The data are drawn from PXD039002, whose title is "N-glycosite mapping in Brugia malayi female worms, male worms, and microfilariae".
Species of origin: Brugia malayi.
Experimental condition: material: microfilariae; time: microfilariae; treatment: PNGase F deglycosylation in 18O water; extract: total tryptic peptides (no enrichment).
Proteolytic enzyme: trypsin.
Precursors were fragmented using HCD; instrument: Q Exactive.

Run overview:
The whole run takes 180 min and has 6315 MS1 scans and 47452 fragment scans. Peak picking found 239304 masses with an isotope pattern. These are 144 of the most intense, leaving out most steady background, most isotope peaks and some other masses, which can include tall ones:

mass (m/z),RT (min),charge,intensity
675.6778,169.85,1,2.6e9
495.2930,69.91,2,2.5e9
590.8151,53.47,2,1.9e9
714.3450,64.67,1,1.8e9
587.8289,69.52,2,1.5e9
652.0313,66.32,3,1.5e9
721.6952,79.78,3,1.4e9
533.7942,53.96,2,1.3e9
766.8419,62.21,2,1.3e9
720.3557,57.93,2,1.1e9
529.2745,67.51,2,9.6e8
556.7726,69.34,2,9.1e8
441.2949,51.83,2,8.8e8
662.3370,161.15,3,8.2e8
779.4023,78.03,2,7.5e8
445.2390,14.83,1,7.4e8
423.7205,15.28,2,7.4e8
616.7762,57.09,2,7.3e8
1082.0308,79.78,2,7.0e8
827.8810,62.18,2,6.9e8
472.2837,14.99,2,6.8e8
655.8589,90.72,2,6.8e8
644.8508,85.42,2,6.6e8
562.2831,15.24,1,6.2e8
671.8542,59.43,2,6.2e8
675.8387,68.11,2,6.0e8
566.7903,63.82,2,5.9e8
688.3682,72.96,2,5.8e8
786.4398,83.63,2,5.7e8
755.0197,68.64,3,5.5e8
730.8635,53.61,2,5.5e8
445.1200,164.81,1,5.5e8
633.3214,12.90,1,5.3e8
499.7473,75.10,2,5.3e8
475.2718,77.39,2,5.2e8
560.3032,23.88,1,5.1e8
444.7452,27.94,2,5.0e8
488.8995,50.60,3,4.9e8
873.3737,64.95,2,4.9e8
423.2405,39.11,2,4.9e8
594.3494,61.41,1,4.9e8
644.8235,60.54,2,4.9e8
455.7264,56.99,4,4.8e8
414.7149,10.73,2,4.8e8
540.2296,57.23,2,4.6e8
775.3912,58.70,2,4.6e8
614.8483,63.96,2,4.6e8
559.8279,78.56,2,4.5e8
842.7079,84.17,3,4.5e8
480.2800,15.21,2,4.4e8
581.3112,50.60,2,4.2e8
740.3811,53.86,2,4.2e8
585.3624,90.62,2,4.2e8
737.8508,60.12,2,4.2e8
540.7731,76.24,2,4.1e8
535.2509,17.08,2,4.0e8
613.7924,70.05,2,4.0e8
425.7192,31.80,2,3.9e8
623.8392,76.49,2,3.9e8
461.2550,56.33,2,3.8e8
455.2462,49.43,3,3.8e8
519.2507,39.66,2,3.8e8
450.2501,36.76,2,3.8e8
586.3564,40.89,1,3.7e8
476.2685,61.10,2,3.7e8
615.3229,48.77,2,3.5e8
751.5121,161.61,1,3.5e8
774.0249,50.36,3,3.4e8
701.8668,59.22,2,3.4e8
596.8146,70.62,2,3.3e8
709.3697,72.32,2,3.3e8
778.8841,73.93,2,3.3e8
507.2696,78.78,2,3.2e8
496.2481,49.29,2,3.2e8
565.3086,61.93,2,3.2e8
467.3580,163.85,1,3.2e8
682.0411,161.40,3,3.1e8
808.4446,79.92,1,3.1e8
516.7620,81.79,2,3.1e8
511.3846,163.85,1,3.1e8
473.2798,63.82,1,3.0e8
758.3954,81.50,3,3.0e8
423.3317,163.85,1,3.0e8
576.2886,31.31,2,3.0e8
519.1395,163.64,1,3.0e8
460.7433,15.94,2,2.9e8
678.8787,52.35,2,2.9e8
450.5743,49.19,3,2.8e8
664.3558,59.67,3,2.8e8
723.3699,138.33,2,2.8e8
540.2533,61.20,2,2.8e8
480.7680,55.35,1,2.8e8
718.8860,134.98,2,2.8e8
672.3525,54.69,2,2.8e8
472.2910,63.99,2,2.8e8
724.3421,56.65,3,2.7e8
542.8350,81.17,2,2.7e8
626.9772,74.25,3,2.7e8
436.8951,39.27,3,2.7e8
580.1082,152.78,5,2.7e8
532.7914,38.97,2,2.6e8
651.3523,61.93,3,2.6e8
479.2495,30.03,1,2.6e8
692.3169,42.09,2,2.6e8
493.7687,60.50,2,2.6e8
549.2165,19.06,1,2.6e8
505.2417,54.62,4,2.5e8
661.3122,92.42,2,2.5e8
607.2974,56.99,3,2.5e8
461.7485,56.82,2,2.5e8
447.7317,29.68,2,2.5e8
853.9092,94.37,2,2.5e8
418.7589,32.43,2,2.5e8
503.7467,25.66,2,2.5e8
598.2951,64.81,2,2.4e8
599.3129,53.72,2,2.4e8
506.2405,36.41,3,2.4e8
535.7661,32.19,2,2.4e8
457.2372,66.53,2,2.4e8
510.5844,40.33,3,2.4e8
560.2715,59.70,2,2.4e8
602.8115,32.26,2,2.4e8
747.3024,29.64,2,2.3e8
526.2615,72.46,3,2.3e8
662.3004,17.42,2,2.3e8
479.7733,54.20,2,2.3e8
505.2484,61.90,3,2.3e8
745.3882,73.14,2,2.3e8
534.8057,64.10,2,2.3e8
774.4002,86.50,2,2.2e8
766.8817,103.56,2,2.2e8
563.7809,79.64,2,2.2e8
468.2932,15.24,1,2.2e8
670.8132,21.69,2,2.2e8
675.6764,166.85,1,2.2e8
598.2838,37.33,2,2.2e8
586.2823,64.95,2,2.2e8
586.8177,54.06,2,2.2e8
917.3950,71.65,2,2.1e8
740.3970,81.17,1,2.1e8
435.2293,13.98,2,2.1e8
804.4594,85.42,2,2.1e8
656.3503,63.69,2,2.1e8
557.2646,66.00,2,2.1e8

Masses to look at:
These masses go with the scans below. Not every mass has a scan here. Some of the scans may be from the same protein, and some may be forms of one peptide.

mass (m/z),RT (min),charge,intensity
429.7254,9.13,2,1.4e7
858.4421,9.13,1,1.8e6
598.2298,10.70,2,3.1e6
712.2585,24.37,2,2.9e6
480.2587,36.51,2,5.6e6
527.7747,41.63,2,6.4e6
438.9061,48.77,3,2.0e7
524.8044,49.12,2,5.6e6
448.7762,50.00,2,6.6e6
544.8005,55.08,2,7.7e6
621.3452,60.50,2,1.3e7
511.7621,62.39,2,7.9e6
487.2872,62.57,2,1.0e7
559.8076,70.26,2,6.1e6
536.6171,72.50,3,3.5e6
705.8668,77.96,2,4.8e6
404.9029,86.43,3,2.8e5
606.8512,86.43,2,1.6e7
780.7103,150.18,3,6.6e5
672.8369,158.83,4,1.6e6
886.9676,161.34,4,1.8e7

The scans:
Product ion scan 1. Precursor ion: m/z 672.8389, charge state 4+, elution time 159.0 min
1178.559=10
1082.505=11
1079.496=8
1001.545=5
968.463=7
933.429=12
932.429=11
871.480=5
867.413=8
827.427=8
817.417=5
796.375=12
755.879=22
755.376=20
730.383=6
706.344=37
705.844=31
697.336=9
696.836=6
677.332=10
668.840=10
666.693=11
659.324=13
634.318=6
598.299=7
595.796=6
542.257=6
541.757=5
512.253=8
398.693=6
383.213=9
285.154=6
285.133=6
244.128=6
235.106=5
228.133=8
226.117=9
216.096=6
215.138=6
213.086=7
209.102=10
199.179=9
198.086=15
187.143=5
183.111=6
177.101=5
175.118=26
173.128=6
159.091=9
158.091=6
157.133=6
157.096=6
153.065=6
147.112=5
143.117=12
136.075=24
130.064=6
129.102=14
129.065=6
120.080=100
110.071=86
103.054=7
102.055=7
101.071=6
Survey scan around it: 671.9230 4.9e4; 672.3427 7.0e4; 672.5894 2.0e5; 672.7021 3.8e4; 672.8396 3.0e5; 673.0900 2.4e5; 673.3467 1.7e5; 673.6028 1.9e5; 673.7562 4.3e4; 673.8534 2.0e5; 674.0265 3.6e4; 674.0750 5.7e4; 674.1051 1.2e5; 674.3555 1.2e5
Peaks accounted for: {"imm. F": 120.08, "imm. H": 110.07, "y13^2+ isotope": 706.34, "y13^2+": 705.84, "y1": 175.12, "y14^2+ isotope": 755.88, "y14^2+": 755.38, "internal-NT-H2O": 198.09, "internal-VG-CO": 129.10, "y5": 659.32, "y6": 796.38, "y9": 1082.51, "internal-AH": 209.10, "y10-NH3": 1178.56, "y12^2+": 677.33, "internal-VGS-H2O": 226.12, "y3": 383.21, "y13-NH3^2+": 697.34, "b2": 228.13, "y4": 512.25, "y7": 867.41, "y10^2+": 598.30, "y8": 968.46, "imm. E": 102.06, "internal-HF": 285.13, "y6^2+": 398.69, "y13-H2O^2+": 696.84, "y1-NH3": 158.09, "y9^2+ isotope": 542.26, "internal-VGS": 244.13, "b3": 285.15, "internal-VG": 157.10, "internal-NT": 216.10, "y9^2+": 541.76}
Candidate: INGIGFDVDFVVGSALNTAHFEAHR isolated at M+2
P(correct): 70%
Other possibilities: IN[Deamidated]GIGFDVDFVVGSALNTAHFEAHR isolated at M+1 (prob. 30%)
Source protein: Bm11028 (Bm11028, A0A0H5SR87)

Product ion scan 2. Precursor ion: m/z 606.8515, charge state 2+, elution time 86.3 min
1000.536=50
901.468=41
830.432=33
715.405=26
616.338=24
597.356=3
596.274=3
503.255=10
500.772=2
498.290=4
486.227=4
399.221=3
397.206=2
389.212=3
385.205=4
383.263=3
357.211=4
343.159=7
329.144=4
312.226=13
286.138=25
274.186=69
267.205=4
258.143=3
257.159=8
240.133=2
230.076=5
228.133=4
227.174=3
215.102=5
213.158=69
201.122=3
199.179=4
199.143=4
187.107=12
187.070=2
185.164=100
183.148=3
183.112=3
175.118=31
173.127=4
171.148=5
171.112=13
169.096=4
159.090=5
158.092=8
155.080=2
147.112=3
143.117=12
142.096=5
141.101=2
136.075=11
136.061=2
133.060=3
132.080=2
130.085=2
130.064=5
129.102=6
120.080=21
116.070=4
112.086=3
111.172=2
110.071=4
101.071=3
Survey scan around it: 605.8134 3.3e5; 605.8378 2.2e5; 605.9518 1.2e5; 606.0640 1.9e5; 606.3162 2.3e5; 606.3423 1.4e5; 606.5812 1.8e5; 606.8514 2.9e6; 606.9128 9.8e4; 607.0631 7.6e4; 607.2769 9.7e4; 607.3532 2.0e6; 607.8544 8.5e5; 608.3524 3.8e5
Peaks accounted for: {"a2": 185.16, "b2": 213.16, "y2": 274.19, "y9": 1000.54, "y8": 901.47, "y7": 830.43, "y1": 175.12, "y6": 715.41, "internal-VAD": 286.14, "y5": 616.34, "internal-VA": 171.11, "b3": 312.23, "internal-DV-CO": 187.11, "internal-VA-CO": 143.12, "y4": 503.26, "y1-NH3": 158.09, "y2-NH3": 257.16, "internal-LND": 343.16, "internal-VV-CO": 171.15, "internal-ND": 230.08, "internal-DV": 215.10, "b5": 498.29, "internal-LN": 228.13, "internal-VVAD": 385.21, "internal-NDV": 329.14, "internal-VV": 199.14, "y4-NH3": 486.23, "y3": 389.21, "internal-ADVL": 399.22, "b6": 597.36, "b4": 383.26, "imm. R-NH3": 112.09, "internal-AD": 187.07, "y9^2+": 500.77}
Candidate: LVVADVLNDVR
P(correct): 99%
Other possibilities: nothing close
Source protein: Bm11028 (Bm11028, A0A0H5SR87)

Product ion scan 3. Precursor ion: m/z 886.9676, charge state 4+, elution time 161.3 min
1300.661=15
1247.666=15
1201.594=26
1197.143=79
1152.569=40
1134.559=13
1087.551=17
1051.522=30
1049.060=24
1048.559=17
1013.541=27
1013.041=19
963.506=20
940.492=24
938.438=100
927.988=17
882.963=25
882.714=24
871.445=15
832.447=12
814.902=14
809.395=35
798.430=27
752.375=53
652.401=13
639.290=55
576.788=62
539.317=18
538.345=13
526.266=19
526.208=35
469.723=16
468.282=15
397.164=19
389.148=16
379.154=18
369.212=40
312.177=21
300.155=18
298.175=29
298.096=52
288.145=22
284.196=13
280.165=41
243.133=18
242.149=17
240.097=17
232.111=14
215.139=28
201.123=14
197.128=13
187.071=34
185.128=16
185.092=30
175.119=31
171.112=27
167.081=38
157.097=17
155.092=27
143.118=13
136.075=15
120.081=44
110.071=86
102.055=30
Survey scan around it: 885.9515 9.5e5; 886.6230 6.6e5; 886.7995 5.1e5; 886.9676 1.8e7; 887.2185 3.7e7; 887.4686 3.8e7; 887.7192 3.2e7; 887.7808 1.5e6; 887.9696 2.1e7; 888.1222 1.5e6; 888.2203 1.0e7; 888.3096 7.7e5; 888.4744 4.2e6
Peaks accounted for: {"b8": 938.44, "imm. H": 110.07, "y22^2+": 1197.14, "b10^2+": 576.79, "b5": 639.29, "b6": 752.38, "b2": 298.10, "imm. F": 120.08, "internal-PSL-H2O": 280.17, "internal-PSLA": 369.21, "b10": 1152.57, "internal-PS-H2O": 167.08, "b4": 526.21, "b7": 809.40, "internal-GE": 187.07, "y1": 175.12, "imm. E": 102.06, "internal-PS": 185.09, "b9": 1051.52, "internal-PSL": 298.18, "internal-LT": 215.14, "internal-LG": 171.11, "y18^2+ isotope": 1013.54, "y22^3+": 798.43, "y10": 1201.59, "p-NH3^4+ isotope": 882.96, "p-NH3^4+": 882.71, "y19^2+ isotope": 1049.06, "y8": 940.49, "y2": 312.18, "y17^2+": 963.51, "y18^2+": 1013.04, "b9^2+": 526.27, "b3": 397.16, "b3-H2O": 379.15, "internal-EL": 243.13, "internal-LGE": 300.16, "internal-PSLAVA": 539.32, "internal-AVA": 242.15, "internal-PS-CO": 157.10, "y16^2+": 927.99, "y9": 1087.55, "y19^2+": 1048.56, "internal-C[Carbamidomethyl]VE": 389.15, "internal-LA": 185.13, "b8^2+": 469.72, "internal-PSLAV": 468.28, "y23^2+": 1247.67, "y15^2+": 871.45, "y11": 1300.66, "y14^2+": 814.90, "internal-SL": 201.12, "b10-H2O": 1134.56, "y4": 538.35, "internal-LT-H2O": 197.13, "internal-LG-CO": 143.12, "internal-LLG": 284.20}
Candidate: HC[Carbamidomethyl]VELLGELTPSLAVALLEQAVNFGSEELLHR
P(correct): 99%
Other possibilities: nothing close
Source protein: Bm11028 (Bm11028, A0A0H5SR87)

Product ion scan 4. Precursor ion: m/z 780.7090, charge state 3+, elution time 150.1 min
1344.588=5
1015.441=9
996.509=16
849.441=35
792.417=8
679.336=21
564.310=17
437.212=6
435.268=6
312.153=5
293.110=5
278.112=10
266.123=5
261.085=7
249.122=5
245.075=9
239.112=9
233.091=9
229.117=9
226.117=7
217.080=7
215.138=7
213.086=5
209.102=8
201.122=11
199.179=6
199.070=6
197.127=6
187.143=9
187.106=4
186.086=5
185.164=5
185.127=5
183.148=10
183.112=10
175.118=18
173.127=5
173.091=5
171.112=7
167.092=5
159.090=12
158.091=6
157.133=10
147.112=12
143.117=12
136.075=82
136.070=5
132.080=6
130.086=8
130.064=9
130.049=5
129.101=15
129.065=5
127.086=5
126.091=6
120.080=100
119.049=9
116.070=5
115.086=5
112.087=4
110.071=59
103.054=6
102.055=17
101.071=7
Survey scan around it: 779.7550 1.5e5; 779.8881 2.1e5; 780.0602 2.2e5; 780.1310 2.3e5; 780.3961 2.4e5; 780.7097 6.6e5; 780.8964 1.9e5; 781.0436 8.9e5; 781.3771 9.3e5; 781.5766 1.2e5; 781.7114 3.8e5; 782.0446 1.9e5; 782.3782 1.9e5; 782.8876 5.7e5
Peaks accounted for: {"imm. F": 120.08, "imm. Y": 136.08, "imm. H": 110.07, "y7": 849.44, "y5": 679.34, "y1": 175.12, "imm. E": 102.06, "y4": 564.31, "y8": 996.51, "internal-GL-CO": 143.12, "internal-LS": 201.12, "internal-LS-H2O": 183.11, "b2": 278.11, "internal-AL-CO": 157.13, "internal-TH": 239.11, "internal-DE": 245.08, "b9": 1015.44, "internal-LD": 229.12, "internal-HA": 209.10, "y6": 792.42, "b2-NH3": 261.09, "internal-SE": 217.08, "internal-GL": 171.11, "y3": 435.27, "internal-SE-H2O": 199.07, "y1-NH3": 158.09, "internal-HALD": 437.21, "internal-AL": 185.13, "internal-NA": 186.09, "internal-LS-CO": 173.13, "b12": 1344.59, "imm. R-NH3": 112.09}
Candidate: YNAETHALDLSEFGLDELFR
P(correct): 90%
Other possibilities: nothing close
Source protein: Bm2230 (Bm2230, A0A0K0J511)

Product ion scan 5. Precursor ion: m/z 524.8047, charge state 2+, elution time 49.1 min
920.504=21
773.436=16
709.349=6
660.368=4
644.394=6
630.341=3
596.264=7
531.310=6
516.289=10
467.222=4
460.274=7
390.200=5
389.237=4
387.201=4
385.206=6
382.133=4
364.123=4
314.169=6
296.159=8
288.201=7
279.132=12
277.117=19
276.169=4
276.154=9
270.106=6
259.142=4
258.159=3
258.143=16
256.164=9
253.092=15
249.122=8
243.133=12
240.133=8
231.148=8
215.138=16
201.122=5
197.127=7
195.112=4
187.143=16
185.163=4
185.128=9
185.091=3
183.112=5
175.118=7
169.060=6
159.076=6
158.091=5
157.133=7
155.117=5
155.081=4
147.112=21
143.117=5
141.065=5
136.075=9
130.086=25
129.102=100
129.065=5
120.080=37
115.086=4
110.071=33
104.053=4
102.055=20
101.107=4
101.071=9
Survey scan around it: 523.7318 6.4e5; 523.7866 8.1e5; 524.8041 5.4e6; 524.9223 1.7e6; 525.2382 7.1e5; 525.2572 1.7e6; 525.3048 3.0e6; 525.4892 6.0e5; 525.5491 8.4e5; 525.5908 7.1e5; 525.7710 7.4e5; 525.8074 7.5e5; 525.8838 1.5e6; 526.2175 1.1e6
Peaks accounted for: {"y1-H2O": 129.10, "imm. F": 120.08, "y1-NH3": 130.09, "y1": 147.11, "y8": 920.50, "imm. E": 102.06, "y7": 773.44, "y2-H2O": 258.14, "p-NH3^2+": 516.29, "internal-IAA": 256.16, "y2": 276.15, "internal-EIA-H2O": 296.16, "y4": 460.27, "y6": 644.39, "y5": 531.31, "internal-EIAA": 385.21, "internal-EIA": 314.17, "internal-FEI": 390.20, "b2": 276.17, "a1": 101.11, "b6": 660.37, "b3-H2O": 387.20, "b2-NH3": 259.14, "y3": 389.24, "b2-H2O": 258.16}
Candidate: KFEIAALEK
P(correct): 99%
Other possibilities: nothing close
Source protein: Bm11028 (Bm11028, A0A0H5SR87)

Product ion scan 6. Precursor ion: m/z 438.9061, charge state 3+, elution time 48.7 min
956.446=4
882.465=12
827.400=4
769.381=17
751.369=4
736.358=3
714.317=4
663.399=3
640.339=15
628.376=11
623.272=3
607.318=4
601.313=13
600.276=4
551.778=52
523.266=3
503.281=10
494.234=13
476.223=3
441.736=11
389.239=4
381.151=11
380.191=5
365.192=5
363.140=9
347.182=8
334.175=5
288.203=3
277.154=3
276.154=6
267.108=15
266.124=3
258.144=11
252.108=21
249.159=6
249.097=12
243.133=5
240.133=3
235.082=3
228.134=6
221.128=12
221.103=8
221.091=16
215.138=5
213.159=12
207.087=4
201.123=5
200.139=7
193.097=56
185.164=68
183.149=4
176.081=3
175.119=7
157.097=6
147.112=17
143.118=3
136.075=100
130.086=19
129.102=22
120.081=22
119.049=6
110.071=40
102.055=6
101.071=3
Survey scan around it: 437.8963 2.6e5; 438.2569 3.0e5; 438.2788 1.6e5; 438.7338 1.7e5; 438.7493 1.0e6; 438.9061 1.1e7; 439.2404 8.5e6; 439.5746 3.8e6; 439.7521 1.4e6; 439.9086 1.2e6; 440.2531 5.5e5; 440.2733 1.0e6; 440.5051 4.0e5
Peaks accounted for: {"a2": 185.16, "y9^2+": 551.78, "y10^2+": 601.31, "b2": 213.16, "y1": 175.12, "imm. E": 102.06, "imm. Q": 101.07, "y2": 288.20}
Candidate: LVNQEENSLIR
P(correct): 30%
Other possibilities: TVEEKPEIIEK (prob. 10%)
Source protein: Bm10886 (Bma-mep-1, A0A0J9Y2A0), if the peptide is right

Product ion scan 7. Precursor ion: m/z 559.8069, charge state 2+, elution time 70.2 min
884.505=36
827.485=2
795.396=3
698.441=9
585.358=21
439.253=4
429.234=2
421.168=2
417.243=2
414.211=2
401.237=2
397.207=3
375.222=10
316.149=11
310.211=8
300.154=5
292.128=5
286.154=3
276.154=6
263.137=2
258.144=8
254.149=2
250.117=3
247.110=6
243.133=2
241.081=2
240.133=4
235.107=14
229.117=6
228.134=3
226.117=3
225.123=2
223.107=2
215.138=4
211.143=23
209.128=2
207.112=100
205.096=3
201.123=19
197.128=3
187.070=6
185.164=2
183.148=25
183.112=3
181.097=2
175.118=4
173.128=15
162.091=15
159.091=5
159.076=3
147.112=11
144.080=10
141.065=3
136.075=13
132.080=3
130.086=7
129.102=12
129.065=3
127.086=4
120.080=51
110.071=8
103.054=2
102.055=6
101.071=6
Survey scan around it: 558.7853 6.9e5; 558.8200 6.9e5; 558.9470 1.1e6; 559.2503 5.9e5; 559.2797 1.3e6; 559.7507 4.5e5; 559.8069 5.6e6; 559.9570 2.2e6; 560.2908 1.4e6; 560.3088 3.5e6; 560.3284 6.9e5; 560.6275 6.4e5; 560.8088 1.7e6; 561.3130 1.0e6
Peaks accounted for: {"a2": 207.11, "imm. F": 120.08, "y8": 884.51, "internal-LP-CO": 183.15, "internal-LP": 211.14, "y5": 585.36, "internal-VE-CO": 201.12, "b2": 235.11, "y1-H2O": 129.10, "y1": 147.11, "y3": 375.22, "y6": 698.44, "y2-H2O": 258.14, "internal-PIV": 310.21, "y1-NH3": 130.09, "imm. E": 102.06, "internal-VE": 229.12, "internal-GE": 187.07, "y2": 276.15, "b3": 292.13, "internal-GEL": 300.15, "internal-PIVE": 439.25, "internal-EL-CO": 215.14, "internal-FG": 205.10, "internal-GE-CO": 159.08, "internal-GELP": 397.21, "internal-EL": 243.13, "y7": 827.49, "internal-EL-H2O": 225.12, "b4": 421.17}
Candidate: SFGELPIVEK
P(correct): 99%
Other possibilities: nothing close
Source protein: Coatomer subunit beta (Bma-copb-1, A0A1P6BLV5)

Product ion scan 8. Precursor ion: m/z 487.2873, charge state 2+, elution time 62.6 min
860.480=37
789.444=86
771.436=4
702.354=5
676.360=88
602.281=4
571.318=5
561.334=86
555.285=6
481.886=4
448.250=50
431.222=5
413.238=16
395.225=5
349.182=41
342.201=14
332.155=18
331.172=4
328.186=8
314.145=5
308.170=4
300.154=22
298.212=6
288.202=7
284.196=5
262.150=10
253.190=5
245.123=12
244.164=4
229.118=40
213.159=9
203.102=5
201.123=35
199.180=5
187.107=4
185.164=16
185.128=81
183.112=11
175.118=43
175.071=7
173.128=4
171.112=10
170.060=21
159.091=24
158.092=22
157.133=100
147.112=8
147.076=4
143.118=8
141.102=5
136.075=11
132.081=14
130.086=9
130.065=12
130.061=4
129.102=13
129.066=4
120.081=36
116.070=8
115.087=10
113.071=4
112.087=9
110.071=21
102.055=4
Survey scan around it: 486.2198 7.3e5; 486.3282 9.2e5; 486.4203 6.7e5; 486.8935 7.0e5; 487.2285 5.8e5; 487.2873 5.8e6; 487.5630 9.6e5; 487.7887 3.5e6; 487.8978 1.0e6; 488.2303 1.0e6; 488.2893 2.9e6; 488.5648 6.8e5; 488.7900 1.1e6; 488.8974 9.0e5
Peaks accounted for: {"a2": 157.13, "y6": 676.36, "y7": 789.44, "y5": 561.33, "b2": 185.13, "y4": 448.25, "y1": 175.12, "y3": 349.18, "internal-LD": 229.12, "y8": 860.48, "internal-LD-CO": 201.12, "y1-NH3": 158.09, "internal-ALD": 300.15, "y3-NH3": 332.16, "internal-LV-CO": 185.16, "b4": 413.24, "internal-LDL": 342.20, "y2-NH3": 245.12, "y2": 262.15, "internal-LV": 213.16, "imm. R-NH3": 112.09, "internal-DLV": 328.19, "internal-SS": 175.07, "b3": 298.21, "y4-NH3": 431.22, "y7^2+": 395.23, "internal-VS": 187.11, "y7-H2O": 771.44, "y3-H2O": 331.17, "internal-SS-CO": 147.08}
Candidate: LALDLVSSR
P(correct): 99%
Other possibilities: nothing close
Source protein: Coatomer subunit beta (Bma-copb-1, A0A1P6BLV5)

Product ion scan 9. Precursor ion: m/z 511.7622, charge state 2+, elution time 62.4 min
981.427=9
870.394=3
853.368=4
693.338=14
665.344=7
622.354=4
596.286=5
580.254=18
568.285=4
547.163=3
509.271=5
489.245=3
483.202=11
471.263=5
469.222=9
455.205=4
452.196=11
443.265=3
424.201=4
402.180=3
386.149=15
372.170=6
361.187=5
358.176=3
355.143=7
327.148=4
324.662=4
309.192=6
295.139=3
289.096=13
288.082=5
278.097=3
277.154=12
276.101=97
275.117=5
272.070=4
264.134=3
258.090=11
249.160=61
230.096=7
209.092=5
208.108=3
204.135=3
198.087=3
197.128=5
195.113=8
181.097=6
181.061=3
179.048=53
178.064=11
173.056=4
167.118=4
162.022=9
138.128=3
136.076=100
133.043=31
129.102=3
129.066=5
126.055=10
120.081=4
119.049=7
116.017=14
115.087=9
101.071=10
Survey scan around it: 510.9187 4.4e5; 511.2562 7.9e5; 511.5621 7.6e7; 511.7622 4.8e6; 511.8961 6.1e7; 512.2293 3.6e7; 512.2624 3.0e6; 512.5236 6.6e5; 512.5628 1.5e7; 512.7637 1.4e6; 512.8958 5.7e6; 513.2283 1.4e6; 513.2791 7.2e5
Peaks accounted for: {"b3": 288.08, "y5": 509.27, "y6": 622.35, "b2": 173.06, "imm. F": 120.08, "y2": 204.14, "y1-H2O": 129.10}
Candidate: DGDLLFSAGK
P(correct): 90%
Other possibilities: nothing close
Source protein: Eukaryotic translation initiation factor 3 subunit I (Bm1_48300, A8QBF3)

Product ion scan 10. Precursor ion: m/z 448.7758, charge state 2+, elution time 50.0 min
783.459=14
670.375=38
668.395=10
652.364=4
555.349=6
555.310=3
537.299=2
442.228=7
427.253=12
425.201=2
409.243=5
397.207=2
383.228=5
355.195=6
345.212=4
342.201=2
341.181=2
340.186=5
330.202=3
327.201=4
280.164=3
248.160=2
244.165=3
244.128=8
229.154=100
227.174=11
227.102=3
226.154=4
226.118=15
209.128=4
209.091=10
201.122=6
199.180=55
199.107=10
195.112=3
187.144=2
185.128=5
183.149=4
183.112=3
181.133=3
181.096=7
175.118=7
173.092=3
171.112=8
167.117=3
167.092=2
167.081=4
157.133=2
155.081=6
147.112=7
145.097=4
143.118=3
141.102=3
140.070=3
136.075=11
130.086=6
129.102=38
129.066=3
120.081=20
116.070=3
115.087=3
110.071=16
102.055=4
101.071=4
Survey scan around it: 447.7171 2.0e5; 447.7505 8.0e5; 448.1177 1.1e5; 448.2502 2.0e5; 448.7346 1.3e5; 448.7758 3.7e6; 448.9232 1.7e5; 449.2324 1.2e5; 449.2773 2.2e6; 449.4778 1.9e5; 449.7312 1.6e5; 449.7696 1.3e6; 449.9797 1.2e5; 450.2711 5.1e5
Peaks accounted for: {"y2": 229.15, "a2": 199.18, "y6": 670.38, "y7": 783.46, "y4": 427.25, "b2": 227.17, "b6": 668.40, "internal-PT": 199.11, "internal-PT-CO": 171.11, "internal-DK": 244.13, "internal-PT-H2O": 181.10, "internal-DKPT": 442.23, "y5": 555.35, "b7^2+": 383.23, "y4-H2O": 409.24, "internal-KPT": 327.20, "internal-KP": 226.15, "y6-H2O": 652.36, "y3": 330.20, "internal-DKP": 341.18, "b3": 342.20}
Candidate: LLDKPTPL
P(correct): 99%
Other possibilities: nothing close
Source protein: Coatomer subunit beta (Bma-copb-1, A0A1P6BLV5)

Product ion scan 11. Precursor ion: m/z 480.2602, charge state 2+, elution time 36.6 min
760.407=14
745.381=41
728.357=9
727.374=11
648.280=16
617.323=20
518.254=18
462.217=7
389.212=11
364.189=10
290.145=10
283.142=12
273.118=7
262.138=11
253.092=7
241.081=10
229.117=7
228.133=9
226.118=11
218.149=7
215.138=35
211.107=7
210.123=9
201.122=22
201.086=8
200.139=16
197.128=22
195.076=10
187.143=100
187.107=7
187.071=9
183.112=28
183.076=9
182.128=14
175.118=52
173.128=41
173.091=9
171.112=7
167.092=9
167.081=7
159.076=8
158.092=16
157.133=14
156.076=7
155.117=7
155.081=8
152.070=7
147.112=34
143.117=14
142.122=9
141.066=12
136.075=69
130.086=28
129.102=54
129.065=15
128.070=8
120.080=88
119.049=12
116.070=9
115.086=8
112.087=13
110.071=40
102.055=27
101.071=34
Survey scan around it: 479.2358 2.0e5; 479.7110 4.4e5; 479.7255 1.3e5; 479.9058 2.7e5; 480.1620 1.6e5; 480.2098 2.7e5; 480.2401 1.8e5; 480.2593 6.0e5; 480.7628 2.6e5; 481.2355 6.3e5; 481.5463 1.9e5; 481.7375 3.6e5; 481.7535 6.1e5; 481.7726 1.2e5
Peaks accounted for: {"a2": 187.14, "y1": 175.12, "y6": 745.38, "b2": 215.14, "imm. Q": 101.07, "imm. E": 102.06, "b2-H2O": 197.13, "y5": 617.32, "y4": 518.25, "y1-NH3": 158.09, "imm. R-NH3": 112.09, "y6-H2O": 727.37, "y3": 389.21, "y2": 290.15, "y6-H2O^2+": 364.19, "y6-NH3": 728.36, "y2-NH3": 273.12}
Candidate: TIQVEVDR
P(correct): 99%
Other possibilities: nothing close
Source protein: Coatomer subunit beta (Bma-copb-1, A0A1P6BLV5)

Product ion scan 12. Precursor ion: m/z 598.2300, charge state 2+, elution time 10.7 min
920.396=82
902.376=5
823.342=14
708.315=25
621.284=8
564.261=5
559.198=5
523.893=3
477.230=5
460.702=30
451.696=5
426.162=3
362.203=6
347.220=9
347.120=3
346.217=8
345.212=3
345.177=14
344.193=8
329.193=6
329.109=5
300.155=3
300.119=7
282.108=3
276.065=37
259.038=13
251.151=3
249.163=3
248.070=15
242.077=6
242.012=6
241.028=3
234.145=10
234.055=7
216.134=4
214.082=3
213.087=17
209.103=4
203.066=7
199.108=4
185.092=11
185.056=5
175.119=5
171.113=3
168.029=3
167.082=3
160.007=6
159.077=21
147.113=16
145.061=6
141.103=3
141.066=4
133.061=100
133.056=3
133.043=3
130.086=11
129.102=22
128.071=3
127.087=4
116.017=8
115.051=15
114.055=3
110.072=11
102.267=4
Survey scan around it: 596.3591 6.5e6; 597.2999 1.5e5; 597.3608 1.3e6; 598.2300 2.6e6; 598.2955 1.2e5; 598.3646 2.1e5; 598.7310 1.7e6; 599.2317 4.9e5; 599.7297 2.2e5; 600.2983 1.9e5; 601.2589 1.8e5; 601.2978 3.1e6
Peaks accounted for: {"y9": 920.40, "b2": 276.07, "y9^2+": 460.70, "y7": 708.32, "y1-H2O": 129.10, "internal-PD": 213.09, "y1": 147.11, "a2": 248.07, "y3-NH3": 345.18, "y8": 823.34, "internal-PD-CO": 185.09, "y1-NH3": 130.09, "y2": 234.15, "y6": 621.28, "y3-H2O": 344.19, "internal-DS": 203.07, "internal-PDS": 300.12, "y3": 362.20, "internal-SG": 145.06, "y9-H2O^2+": 451.70, "internal-PDSGSD": 559.20, "internal-DS-H2O": 185.06, "y9-H2O": 902.38, "y5": 564.26, "y4": 477.23, "y2-H2O": 216.13, "internal-DSGS": 347.12, "internal-PDS-H2O": 282.11, "imm. C(cam)": 133.04}
Candidate: DC[Carbamidomethyl]PDSGSDQSK
P(correct): 99%
Other possibilities: nothing close
Source protein: Bm4910 (Bm4910, A0A0K0JGP5)

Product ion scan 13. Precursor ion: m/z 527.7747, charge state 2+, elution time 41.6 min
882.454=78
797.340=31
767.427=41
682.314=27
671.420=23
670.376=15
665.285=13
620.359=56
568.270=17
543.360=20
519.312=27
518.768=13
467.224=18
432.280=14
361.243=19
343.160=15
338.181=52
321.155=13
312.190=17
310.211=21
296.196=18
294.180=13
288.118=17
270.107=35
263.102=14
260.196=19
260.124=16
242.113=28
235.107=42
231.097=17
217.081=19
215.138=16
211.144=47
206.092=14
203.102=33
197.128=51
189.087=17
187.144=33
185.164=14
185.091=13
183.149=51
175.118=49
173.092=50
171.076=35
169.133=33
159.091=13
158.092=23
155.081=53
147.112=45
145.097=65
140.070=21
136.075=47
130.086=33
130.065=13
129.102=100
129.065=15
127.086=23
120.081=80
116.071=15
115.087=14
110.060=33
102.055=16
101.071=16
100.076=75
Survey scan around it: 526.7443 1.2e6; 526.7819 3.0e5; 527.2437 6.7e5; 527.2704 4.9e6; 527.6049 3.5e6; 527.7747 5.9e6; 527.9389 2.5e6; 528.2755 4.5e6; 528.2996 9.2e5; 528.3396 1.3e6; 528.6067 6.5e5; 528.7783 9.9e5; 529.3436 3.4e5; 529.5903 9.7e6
Peaks accounted for: {"y1-H2O": 129.10, "imm. F": 120.08, "y8": 882.45, "a2": 145.10, "y6": 620.36, "b2-H2O": 155.08, "b2": 173.09, "y1": 147.11, "y7": 767.43, "b3-H2O": 270.11, "y1-NH3": 130.09, "y5": 519.31, "y3": 361.24, "y2": 260.20, "b3": 288.12, "a3": 260.12, "y4": 432.28, "p-H2O^2+": 518.77}
Candidate: ATDFTSATLK
P(correct): 99%
Other possibilities: nothing close
Source protein: Bm11028 (Bm11028, A0A0H5SR87)
Likely also present: TEKPITLDNTEYR [z=3] - y1 175.12, b2 231.10, y2 338.18, y3 467.22, y4 568.27, b6 670.38, y5 682.31, y6 797.34

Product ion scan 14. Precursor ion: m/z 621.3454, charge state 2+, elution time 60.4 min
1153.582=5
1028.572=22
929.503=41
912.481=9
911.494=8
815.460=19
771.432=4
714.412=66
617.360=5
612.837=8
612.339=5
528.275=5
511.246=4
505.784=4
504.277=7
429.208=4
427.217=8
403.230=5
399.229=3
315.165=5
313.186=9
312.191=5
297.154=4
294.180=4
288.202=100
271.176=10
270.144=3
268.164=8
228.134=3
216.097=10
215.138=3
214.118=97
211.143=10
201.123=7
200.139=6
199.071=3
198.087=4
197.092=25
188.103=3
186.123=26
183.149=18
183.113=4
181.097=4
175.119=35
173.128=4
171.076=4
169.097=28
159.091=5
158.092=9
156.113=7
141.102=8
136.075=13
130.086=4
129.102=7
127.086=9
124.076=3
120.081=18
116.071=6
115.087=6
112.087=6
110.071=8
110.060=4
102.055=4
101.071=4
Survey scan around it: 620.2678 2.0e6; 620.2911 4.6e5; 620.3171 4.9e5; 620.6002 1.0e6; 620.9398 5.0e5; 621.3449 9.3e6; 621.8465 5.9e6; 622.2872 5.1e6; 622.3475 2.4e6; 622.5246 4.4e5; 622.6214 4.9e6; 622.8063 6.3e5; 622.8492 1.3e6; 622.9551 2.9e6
Peaks accounted for: {"y2": 288.20, "b2": 214.12, "y6": 714.41, "y8": 929.50, "y1": 175.12, "a2": 186.12, "b2-NH3": 197.09, "y9": 1028.57, "y7": 815.46, "internal-PI-CO": 183.15, "y2-NH3": 271.18, "internal-PI": 211.14, "internal-NT": 216.10, "y1-NH3": 158.09, "y8-NH3": 912.48, "b3": 313.19, "internal-PITD": 427.22, "p-NH3^2+": 612.84, "y8-H2O": 911.49, "y4": 504.28, "imm. R-NH3": 112.09, "internal-VNT": 315.17, "p-H2O^2+": 612.34, "b5": 528.28, "y5": 617.36, "internal-TPI": 312.19, "y3": 403.23, "y9-H2O^2+": 505.78, "internal-NVNT": 429.21, "internal-VNT-H2O": 297.15, "b5-NH3": 511.25, "internal-NT-H2O": 198.09, "internal-TPI-H2O": 294.18, "internal-IT": 215.14, "y7-H2O^2+": 399.23, "internal-NT-CO": 188.10}
Candidate: VNVNTPITDLR
P(correct): 99%
Other possibilities: nothing close
Source protein: Coatomer subunit beta (Bma-copb-1, A0A1P6BLV5)

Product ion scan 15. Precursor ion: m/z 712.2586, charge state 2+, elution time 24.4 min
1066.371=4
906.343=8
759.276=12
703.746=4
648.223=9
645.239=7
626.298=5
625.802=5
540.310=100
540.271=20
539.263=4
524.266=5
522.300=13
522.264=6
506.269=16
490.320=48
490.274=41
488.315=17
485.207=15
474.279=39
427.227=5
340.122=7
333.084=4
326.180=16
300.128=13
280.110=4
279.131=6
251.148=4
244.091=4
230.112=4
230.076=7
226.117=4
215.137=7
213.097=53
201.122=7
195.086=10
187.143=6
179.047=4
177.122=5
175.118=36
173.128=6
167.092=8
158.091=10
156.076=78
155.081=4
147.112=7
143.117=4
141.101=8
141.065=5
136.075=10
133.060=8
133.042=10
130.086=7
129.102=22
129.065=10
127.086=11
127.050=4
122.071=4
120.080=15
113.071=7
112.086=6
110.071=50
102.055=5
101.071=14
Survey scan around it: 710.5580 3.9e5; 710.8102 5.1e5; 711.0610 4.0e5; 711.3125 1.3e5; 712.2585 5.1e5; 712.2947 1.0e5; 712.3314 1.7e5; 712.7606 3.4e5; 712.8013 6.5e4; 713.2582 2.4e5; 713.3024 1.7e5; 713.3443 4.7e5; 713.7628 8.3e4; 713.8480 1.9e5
Peaks accounted for: {"y1": 156.08, "y2": 213.10, "imm. H": 110.07, "y5": 485.21, "imm. F": 120.08, "a2": 101.07, "y3": 300.13, "y7": 759.28, "imm. C(cam)": 133.04, "y2-H2O": 195.09, "b2": 129.07, "a3": 158.09, "y12^2+": 648.22, "y8": 906.34, "y6": 645.24, "internal-GGD": 230.08, "b5-H2O": 340.12, "p-NH3^2+": 703.75, "y9": 1066.37, "internal-GDC[Carbamidomethyl]": 333.08}
Candidate: GAGGDC[Carbamidomethyl]FNC[Carbamidomethyl]GQSGH
P(correct): 99%
Other possibilities: nothing close
Source protein: Bm4910 (Bm4910, A0A0K0JGP5)

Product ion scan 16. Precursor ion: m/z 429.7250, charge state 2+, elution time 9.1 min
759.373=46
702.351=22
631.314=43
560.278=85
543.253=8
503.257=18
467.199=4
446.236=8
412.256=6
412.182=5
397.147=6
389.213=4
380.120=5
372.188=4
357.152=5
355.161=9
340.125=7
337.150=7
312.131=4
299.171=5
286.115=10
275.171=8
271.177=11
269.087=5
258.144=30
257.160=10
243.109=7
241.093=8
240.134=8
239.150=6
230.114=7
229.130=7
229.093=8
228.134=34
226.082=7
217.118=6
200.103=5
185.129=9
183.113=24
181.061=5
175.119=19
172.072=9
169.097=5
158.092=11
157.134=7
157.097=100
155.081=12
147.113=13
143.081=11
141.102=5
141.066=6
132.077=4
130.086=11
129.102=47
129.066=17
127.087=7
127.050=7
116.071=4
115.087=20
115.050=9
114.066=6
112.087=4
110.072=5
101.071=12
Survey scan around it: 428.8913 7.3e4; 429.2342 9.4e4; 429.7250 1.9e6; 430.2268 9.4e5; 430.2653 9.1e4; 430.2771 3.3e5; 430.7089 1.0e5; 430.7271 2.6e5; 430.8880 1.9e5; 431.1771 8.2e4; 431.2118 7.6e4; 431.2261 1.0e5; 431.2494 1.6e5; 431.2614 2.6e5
Peaks accounted for: {"b2": 157.10, "y6": 560.28, "a2": 129.10, "y9": 759.37, "y7": 631.31, "b3": 228.13, "y2-NH3": 258.14, "y8": 702.35, "internal-AA-CO": 115.09, "y5": 503.26, "internal-GA": 129.07, "y1": 147.11, "imm. Q": 101.07, "y1-NH3": 130.09, "internal-AA": 143.08, "a4": 271.18, "y2-H2O": 257.16, "internal-GGGN": 286.12, "internal-GN": 172.07, "internal-GG": 115.05, "y4": 446.24, "y2": 275.17, "internal-GGN": 229.09, "y6-NH3": 543.25, "internal-NQ": 243.11, "internal-GGNQ": 357.15, "b4": 299.17, "internal-GAA": 200.10, "y3": 389.21, "y3-NH3": 372.19}
Candidate: VGAAGGGNQK
P(correct): 99%
Other possibilities: nothing close
Source protein: Bm4910 (Bm4910, A0A0K0JGP5)

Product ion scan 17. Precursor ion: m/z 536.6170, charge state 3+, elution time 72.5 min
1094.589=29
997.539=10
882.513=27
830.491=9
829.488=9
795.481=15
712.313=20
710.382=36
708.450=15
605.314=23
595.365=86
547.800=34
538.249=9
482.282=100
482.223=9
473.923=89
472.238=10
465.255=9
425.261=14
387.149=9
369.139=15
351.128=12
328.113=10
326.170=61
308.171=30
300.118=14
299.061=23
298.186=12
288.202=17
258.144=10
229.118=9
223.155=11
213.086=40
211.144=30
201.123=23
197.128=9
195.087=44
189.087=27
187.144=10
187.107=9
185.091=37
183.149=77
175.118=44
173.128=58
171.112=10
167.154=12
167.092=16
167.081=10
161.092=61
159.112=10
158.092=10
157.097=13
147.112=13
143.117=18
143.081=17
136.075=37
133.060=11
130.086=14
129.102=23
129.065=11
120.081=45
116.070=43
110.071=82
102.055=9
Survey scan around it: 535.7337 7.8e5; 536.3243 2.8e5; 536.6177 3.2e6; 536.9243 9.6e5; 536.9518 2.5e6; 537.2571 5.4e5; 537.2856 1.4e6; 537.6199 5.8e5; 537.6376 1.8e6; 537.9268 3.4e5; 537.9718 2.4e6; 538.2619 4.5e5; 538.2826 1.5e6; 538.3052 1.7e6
Peaks accounted for: {"y4": 482.28, "y13^3+": 473.92, "y5": 595.37, "imm. H": 110.07, "internal-PLD": 326.17, "a2": 161.09, "y1": 175.12, "y13^2+": 710.38, "y10^2+": 547.80, "internal-IGH": 308.17, "y10": 1094.59, "y8": 882.51, "b2": 189.09, "y11^2+": 605.31, "y2": 288.20, "y6": 708.45, "y7": 795.48, "internal-PDS": 300.12, "y3": 425.26, "y5^2+": 298.19, "internal-DPD": 328.11, "y1-NH3": 158.09, "y9": 997.54, "a3": 258.14, "internal-PLDPD": 538.25, "internal-PDSS": 387.15, "y4-NH3": 465.26}
Candidate: TSPLDPDSSIIGHIR
P(correct): 99%
Other possibilities: nothing close
Source protein: Coatomer subunit beta (Bma-copb-1, A0A1P6BLV5)

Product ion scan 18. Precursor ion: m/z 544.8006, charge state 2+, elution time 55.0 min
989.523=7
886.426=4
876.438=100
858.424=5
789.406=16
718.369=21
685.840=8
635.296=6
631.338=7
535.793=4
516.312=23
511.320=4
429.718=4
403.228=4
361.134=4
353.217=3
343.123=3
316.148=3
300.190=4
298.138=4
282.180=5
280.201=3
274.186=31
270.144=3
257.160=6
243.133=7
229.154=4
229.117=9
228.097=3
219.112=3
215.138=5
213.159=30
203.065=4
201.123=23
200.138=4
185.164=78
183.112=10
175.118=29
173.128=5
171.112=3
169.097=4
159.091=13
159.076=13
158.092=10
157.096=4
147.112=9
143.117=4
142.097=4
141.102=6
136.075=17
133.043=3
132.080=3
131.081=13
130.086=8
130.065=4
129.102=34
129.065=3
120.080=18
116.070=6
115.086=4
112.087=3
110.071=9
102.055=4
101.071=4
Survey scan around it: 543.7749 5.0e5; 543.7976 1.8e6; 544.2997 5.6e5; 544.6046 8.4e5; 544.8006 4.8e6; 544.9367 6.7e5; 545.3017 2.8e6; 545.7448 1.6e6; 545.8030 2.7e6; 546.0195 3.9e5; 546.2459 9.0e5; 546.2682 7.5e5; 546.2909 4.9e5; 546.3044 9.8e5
Peaks accounted for: {"y8": 876.44, "a2": 185.16, "y2": 274.19, "b2": 213.16, "y1": 175.12, "y4": 516.31, "internal-LS": 201.12, "y6": 718.37, "y7": 789.41, "internal-SA": 159.08, "internal-SA-CO": 131.08, "internal-LS-H2O": 183.11, "y1-NH3": 158.09, "internal-DL": 229.12, "y5": 631.34, "internal-LE": 243.13, "y9": 989.52, "y2-NH3": 257.16, "b3-H2O": 282.18, "internal-LE-CO": 215.14, "internal-LS-CO": 173.13, "y8-H2O": 858.42, "internal-SDL-H2O": 298.14, "internal-SASD": 361.13, "imm. E": 102.06, "y8-H2O^2+": 429.72, "y3": 403.23, "b3": 300.19, "p-H2O^2+": 535.79, "internal-SD": 203.07, "internal-SDL": 316.15, "imm. R-NH3": 112.09, "b4-H2O": 353.22}
Candidate: VLSASDLEVR
P(correct): 99%
Other possibilities: nothing close
Source protein: Coatomer subunit beta (Bma-copb-1, A0A1P6BLV5)

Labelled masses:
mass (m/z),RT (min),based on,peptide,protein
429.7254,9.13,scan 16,VGAAGGGNQK,Bm4910 (A0A0K0JGP5)
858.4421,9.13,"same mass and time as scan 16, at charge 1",VGAAGGGNQK,Bm4910 (A0A0K0JGP5)
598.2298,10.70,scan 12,DC[Carbamidomethyl]PDSGSDQSK,Bm4910 (A0A0K0JGP5)
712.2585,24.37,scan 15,GAGGDC[Carbamidomethyl]FNC[Carbamidomethyl]GQSGH,Bm4910 (A0A0K0JGP5)
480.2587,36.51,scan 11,TIQVEVDR,Bma-copb-1
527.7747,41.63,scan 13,ATDFTSATLK,Bm11028 (A0A0H5SR87)
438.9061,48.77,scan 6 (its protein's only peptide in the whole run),LVNQEENSLIR (only a guess),"Bma-mep-1, if the peptide is right (rests on one peptide)"
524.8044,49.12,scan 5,KFEIAALEK,Bm11028 (A0A0H5SR87)
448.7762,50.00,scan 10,LLDKPTPL,Bma-copb-1
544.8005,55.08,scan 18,VLSASDLEVR,Bma-copb-1
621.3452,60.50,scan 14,VNVNTPITDLR,Bma-copb-1
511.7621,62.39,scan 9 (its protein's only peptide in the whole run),DGDLLFSAGK,Bm1_48300 (rests on one peptide)
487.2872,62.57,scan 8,LALDLVSSR,Bma-copb-1
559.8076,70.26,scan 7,SFGELPIVEK,Bma-copb-1
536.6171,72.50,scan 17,TSPLDPDSSIIGHIR,Bma-copb-1
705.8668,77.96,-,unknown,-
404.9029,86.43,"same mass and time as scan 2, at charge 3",LVVADVLNDVR,Bm11028 (A0A0H5SR87)
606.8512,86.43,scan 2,LVVADVLNDVR,Bm11028 (A0A0H5SR87)
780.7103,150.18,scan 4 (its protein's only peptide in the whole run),YNAETHALDLSEFGLDELFR,Bm2230 (A0A0K0J511) (rests on one peptide)
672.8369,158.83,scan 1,INGIGFDVDFVVGSALNTAHFEAHR isolated at M+2 (uncertain),Bm11028 (A0A0H5SR87)
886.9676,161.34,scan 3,HC[Carbamidomethyl]VELLGELTPSLAVALLEQAVNFGSEELLHR,Bm11028 (A0A0H5SR87)

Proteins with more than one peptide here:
- Scans 1, 2, 3, 5 and 13: 5 peptides of Bm11028 (Bm11028, A0A0H5SR87). These scans cover residues 156-180, 262-302, 371-381 and 502-511 of its 655 residues.
- Scans 7, 8, 10, 11, 14, 17 and 18: 7 peptides of Coatomer subunit beta (Bma-copb-1, A0A1P6BLV5). These scans cover residues 329-338, 344-352, 482-491, 666-673, 774-781, 859-869 and 920-934 of its 969 residues.
- Scans 12, 15 and 16: 3 peptides of Bm4910 (Bm4910, A0A0K0JGP5). These scans cover residues 33-46, 93-102 and 115-125 of its 147 residues.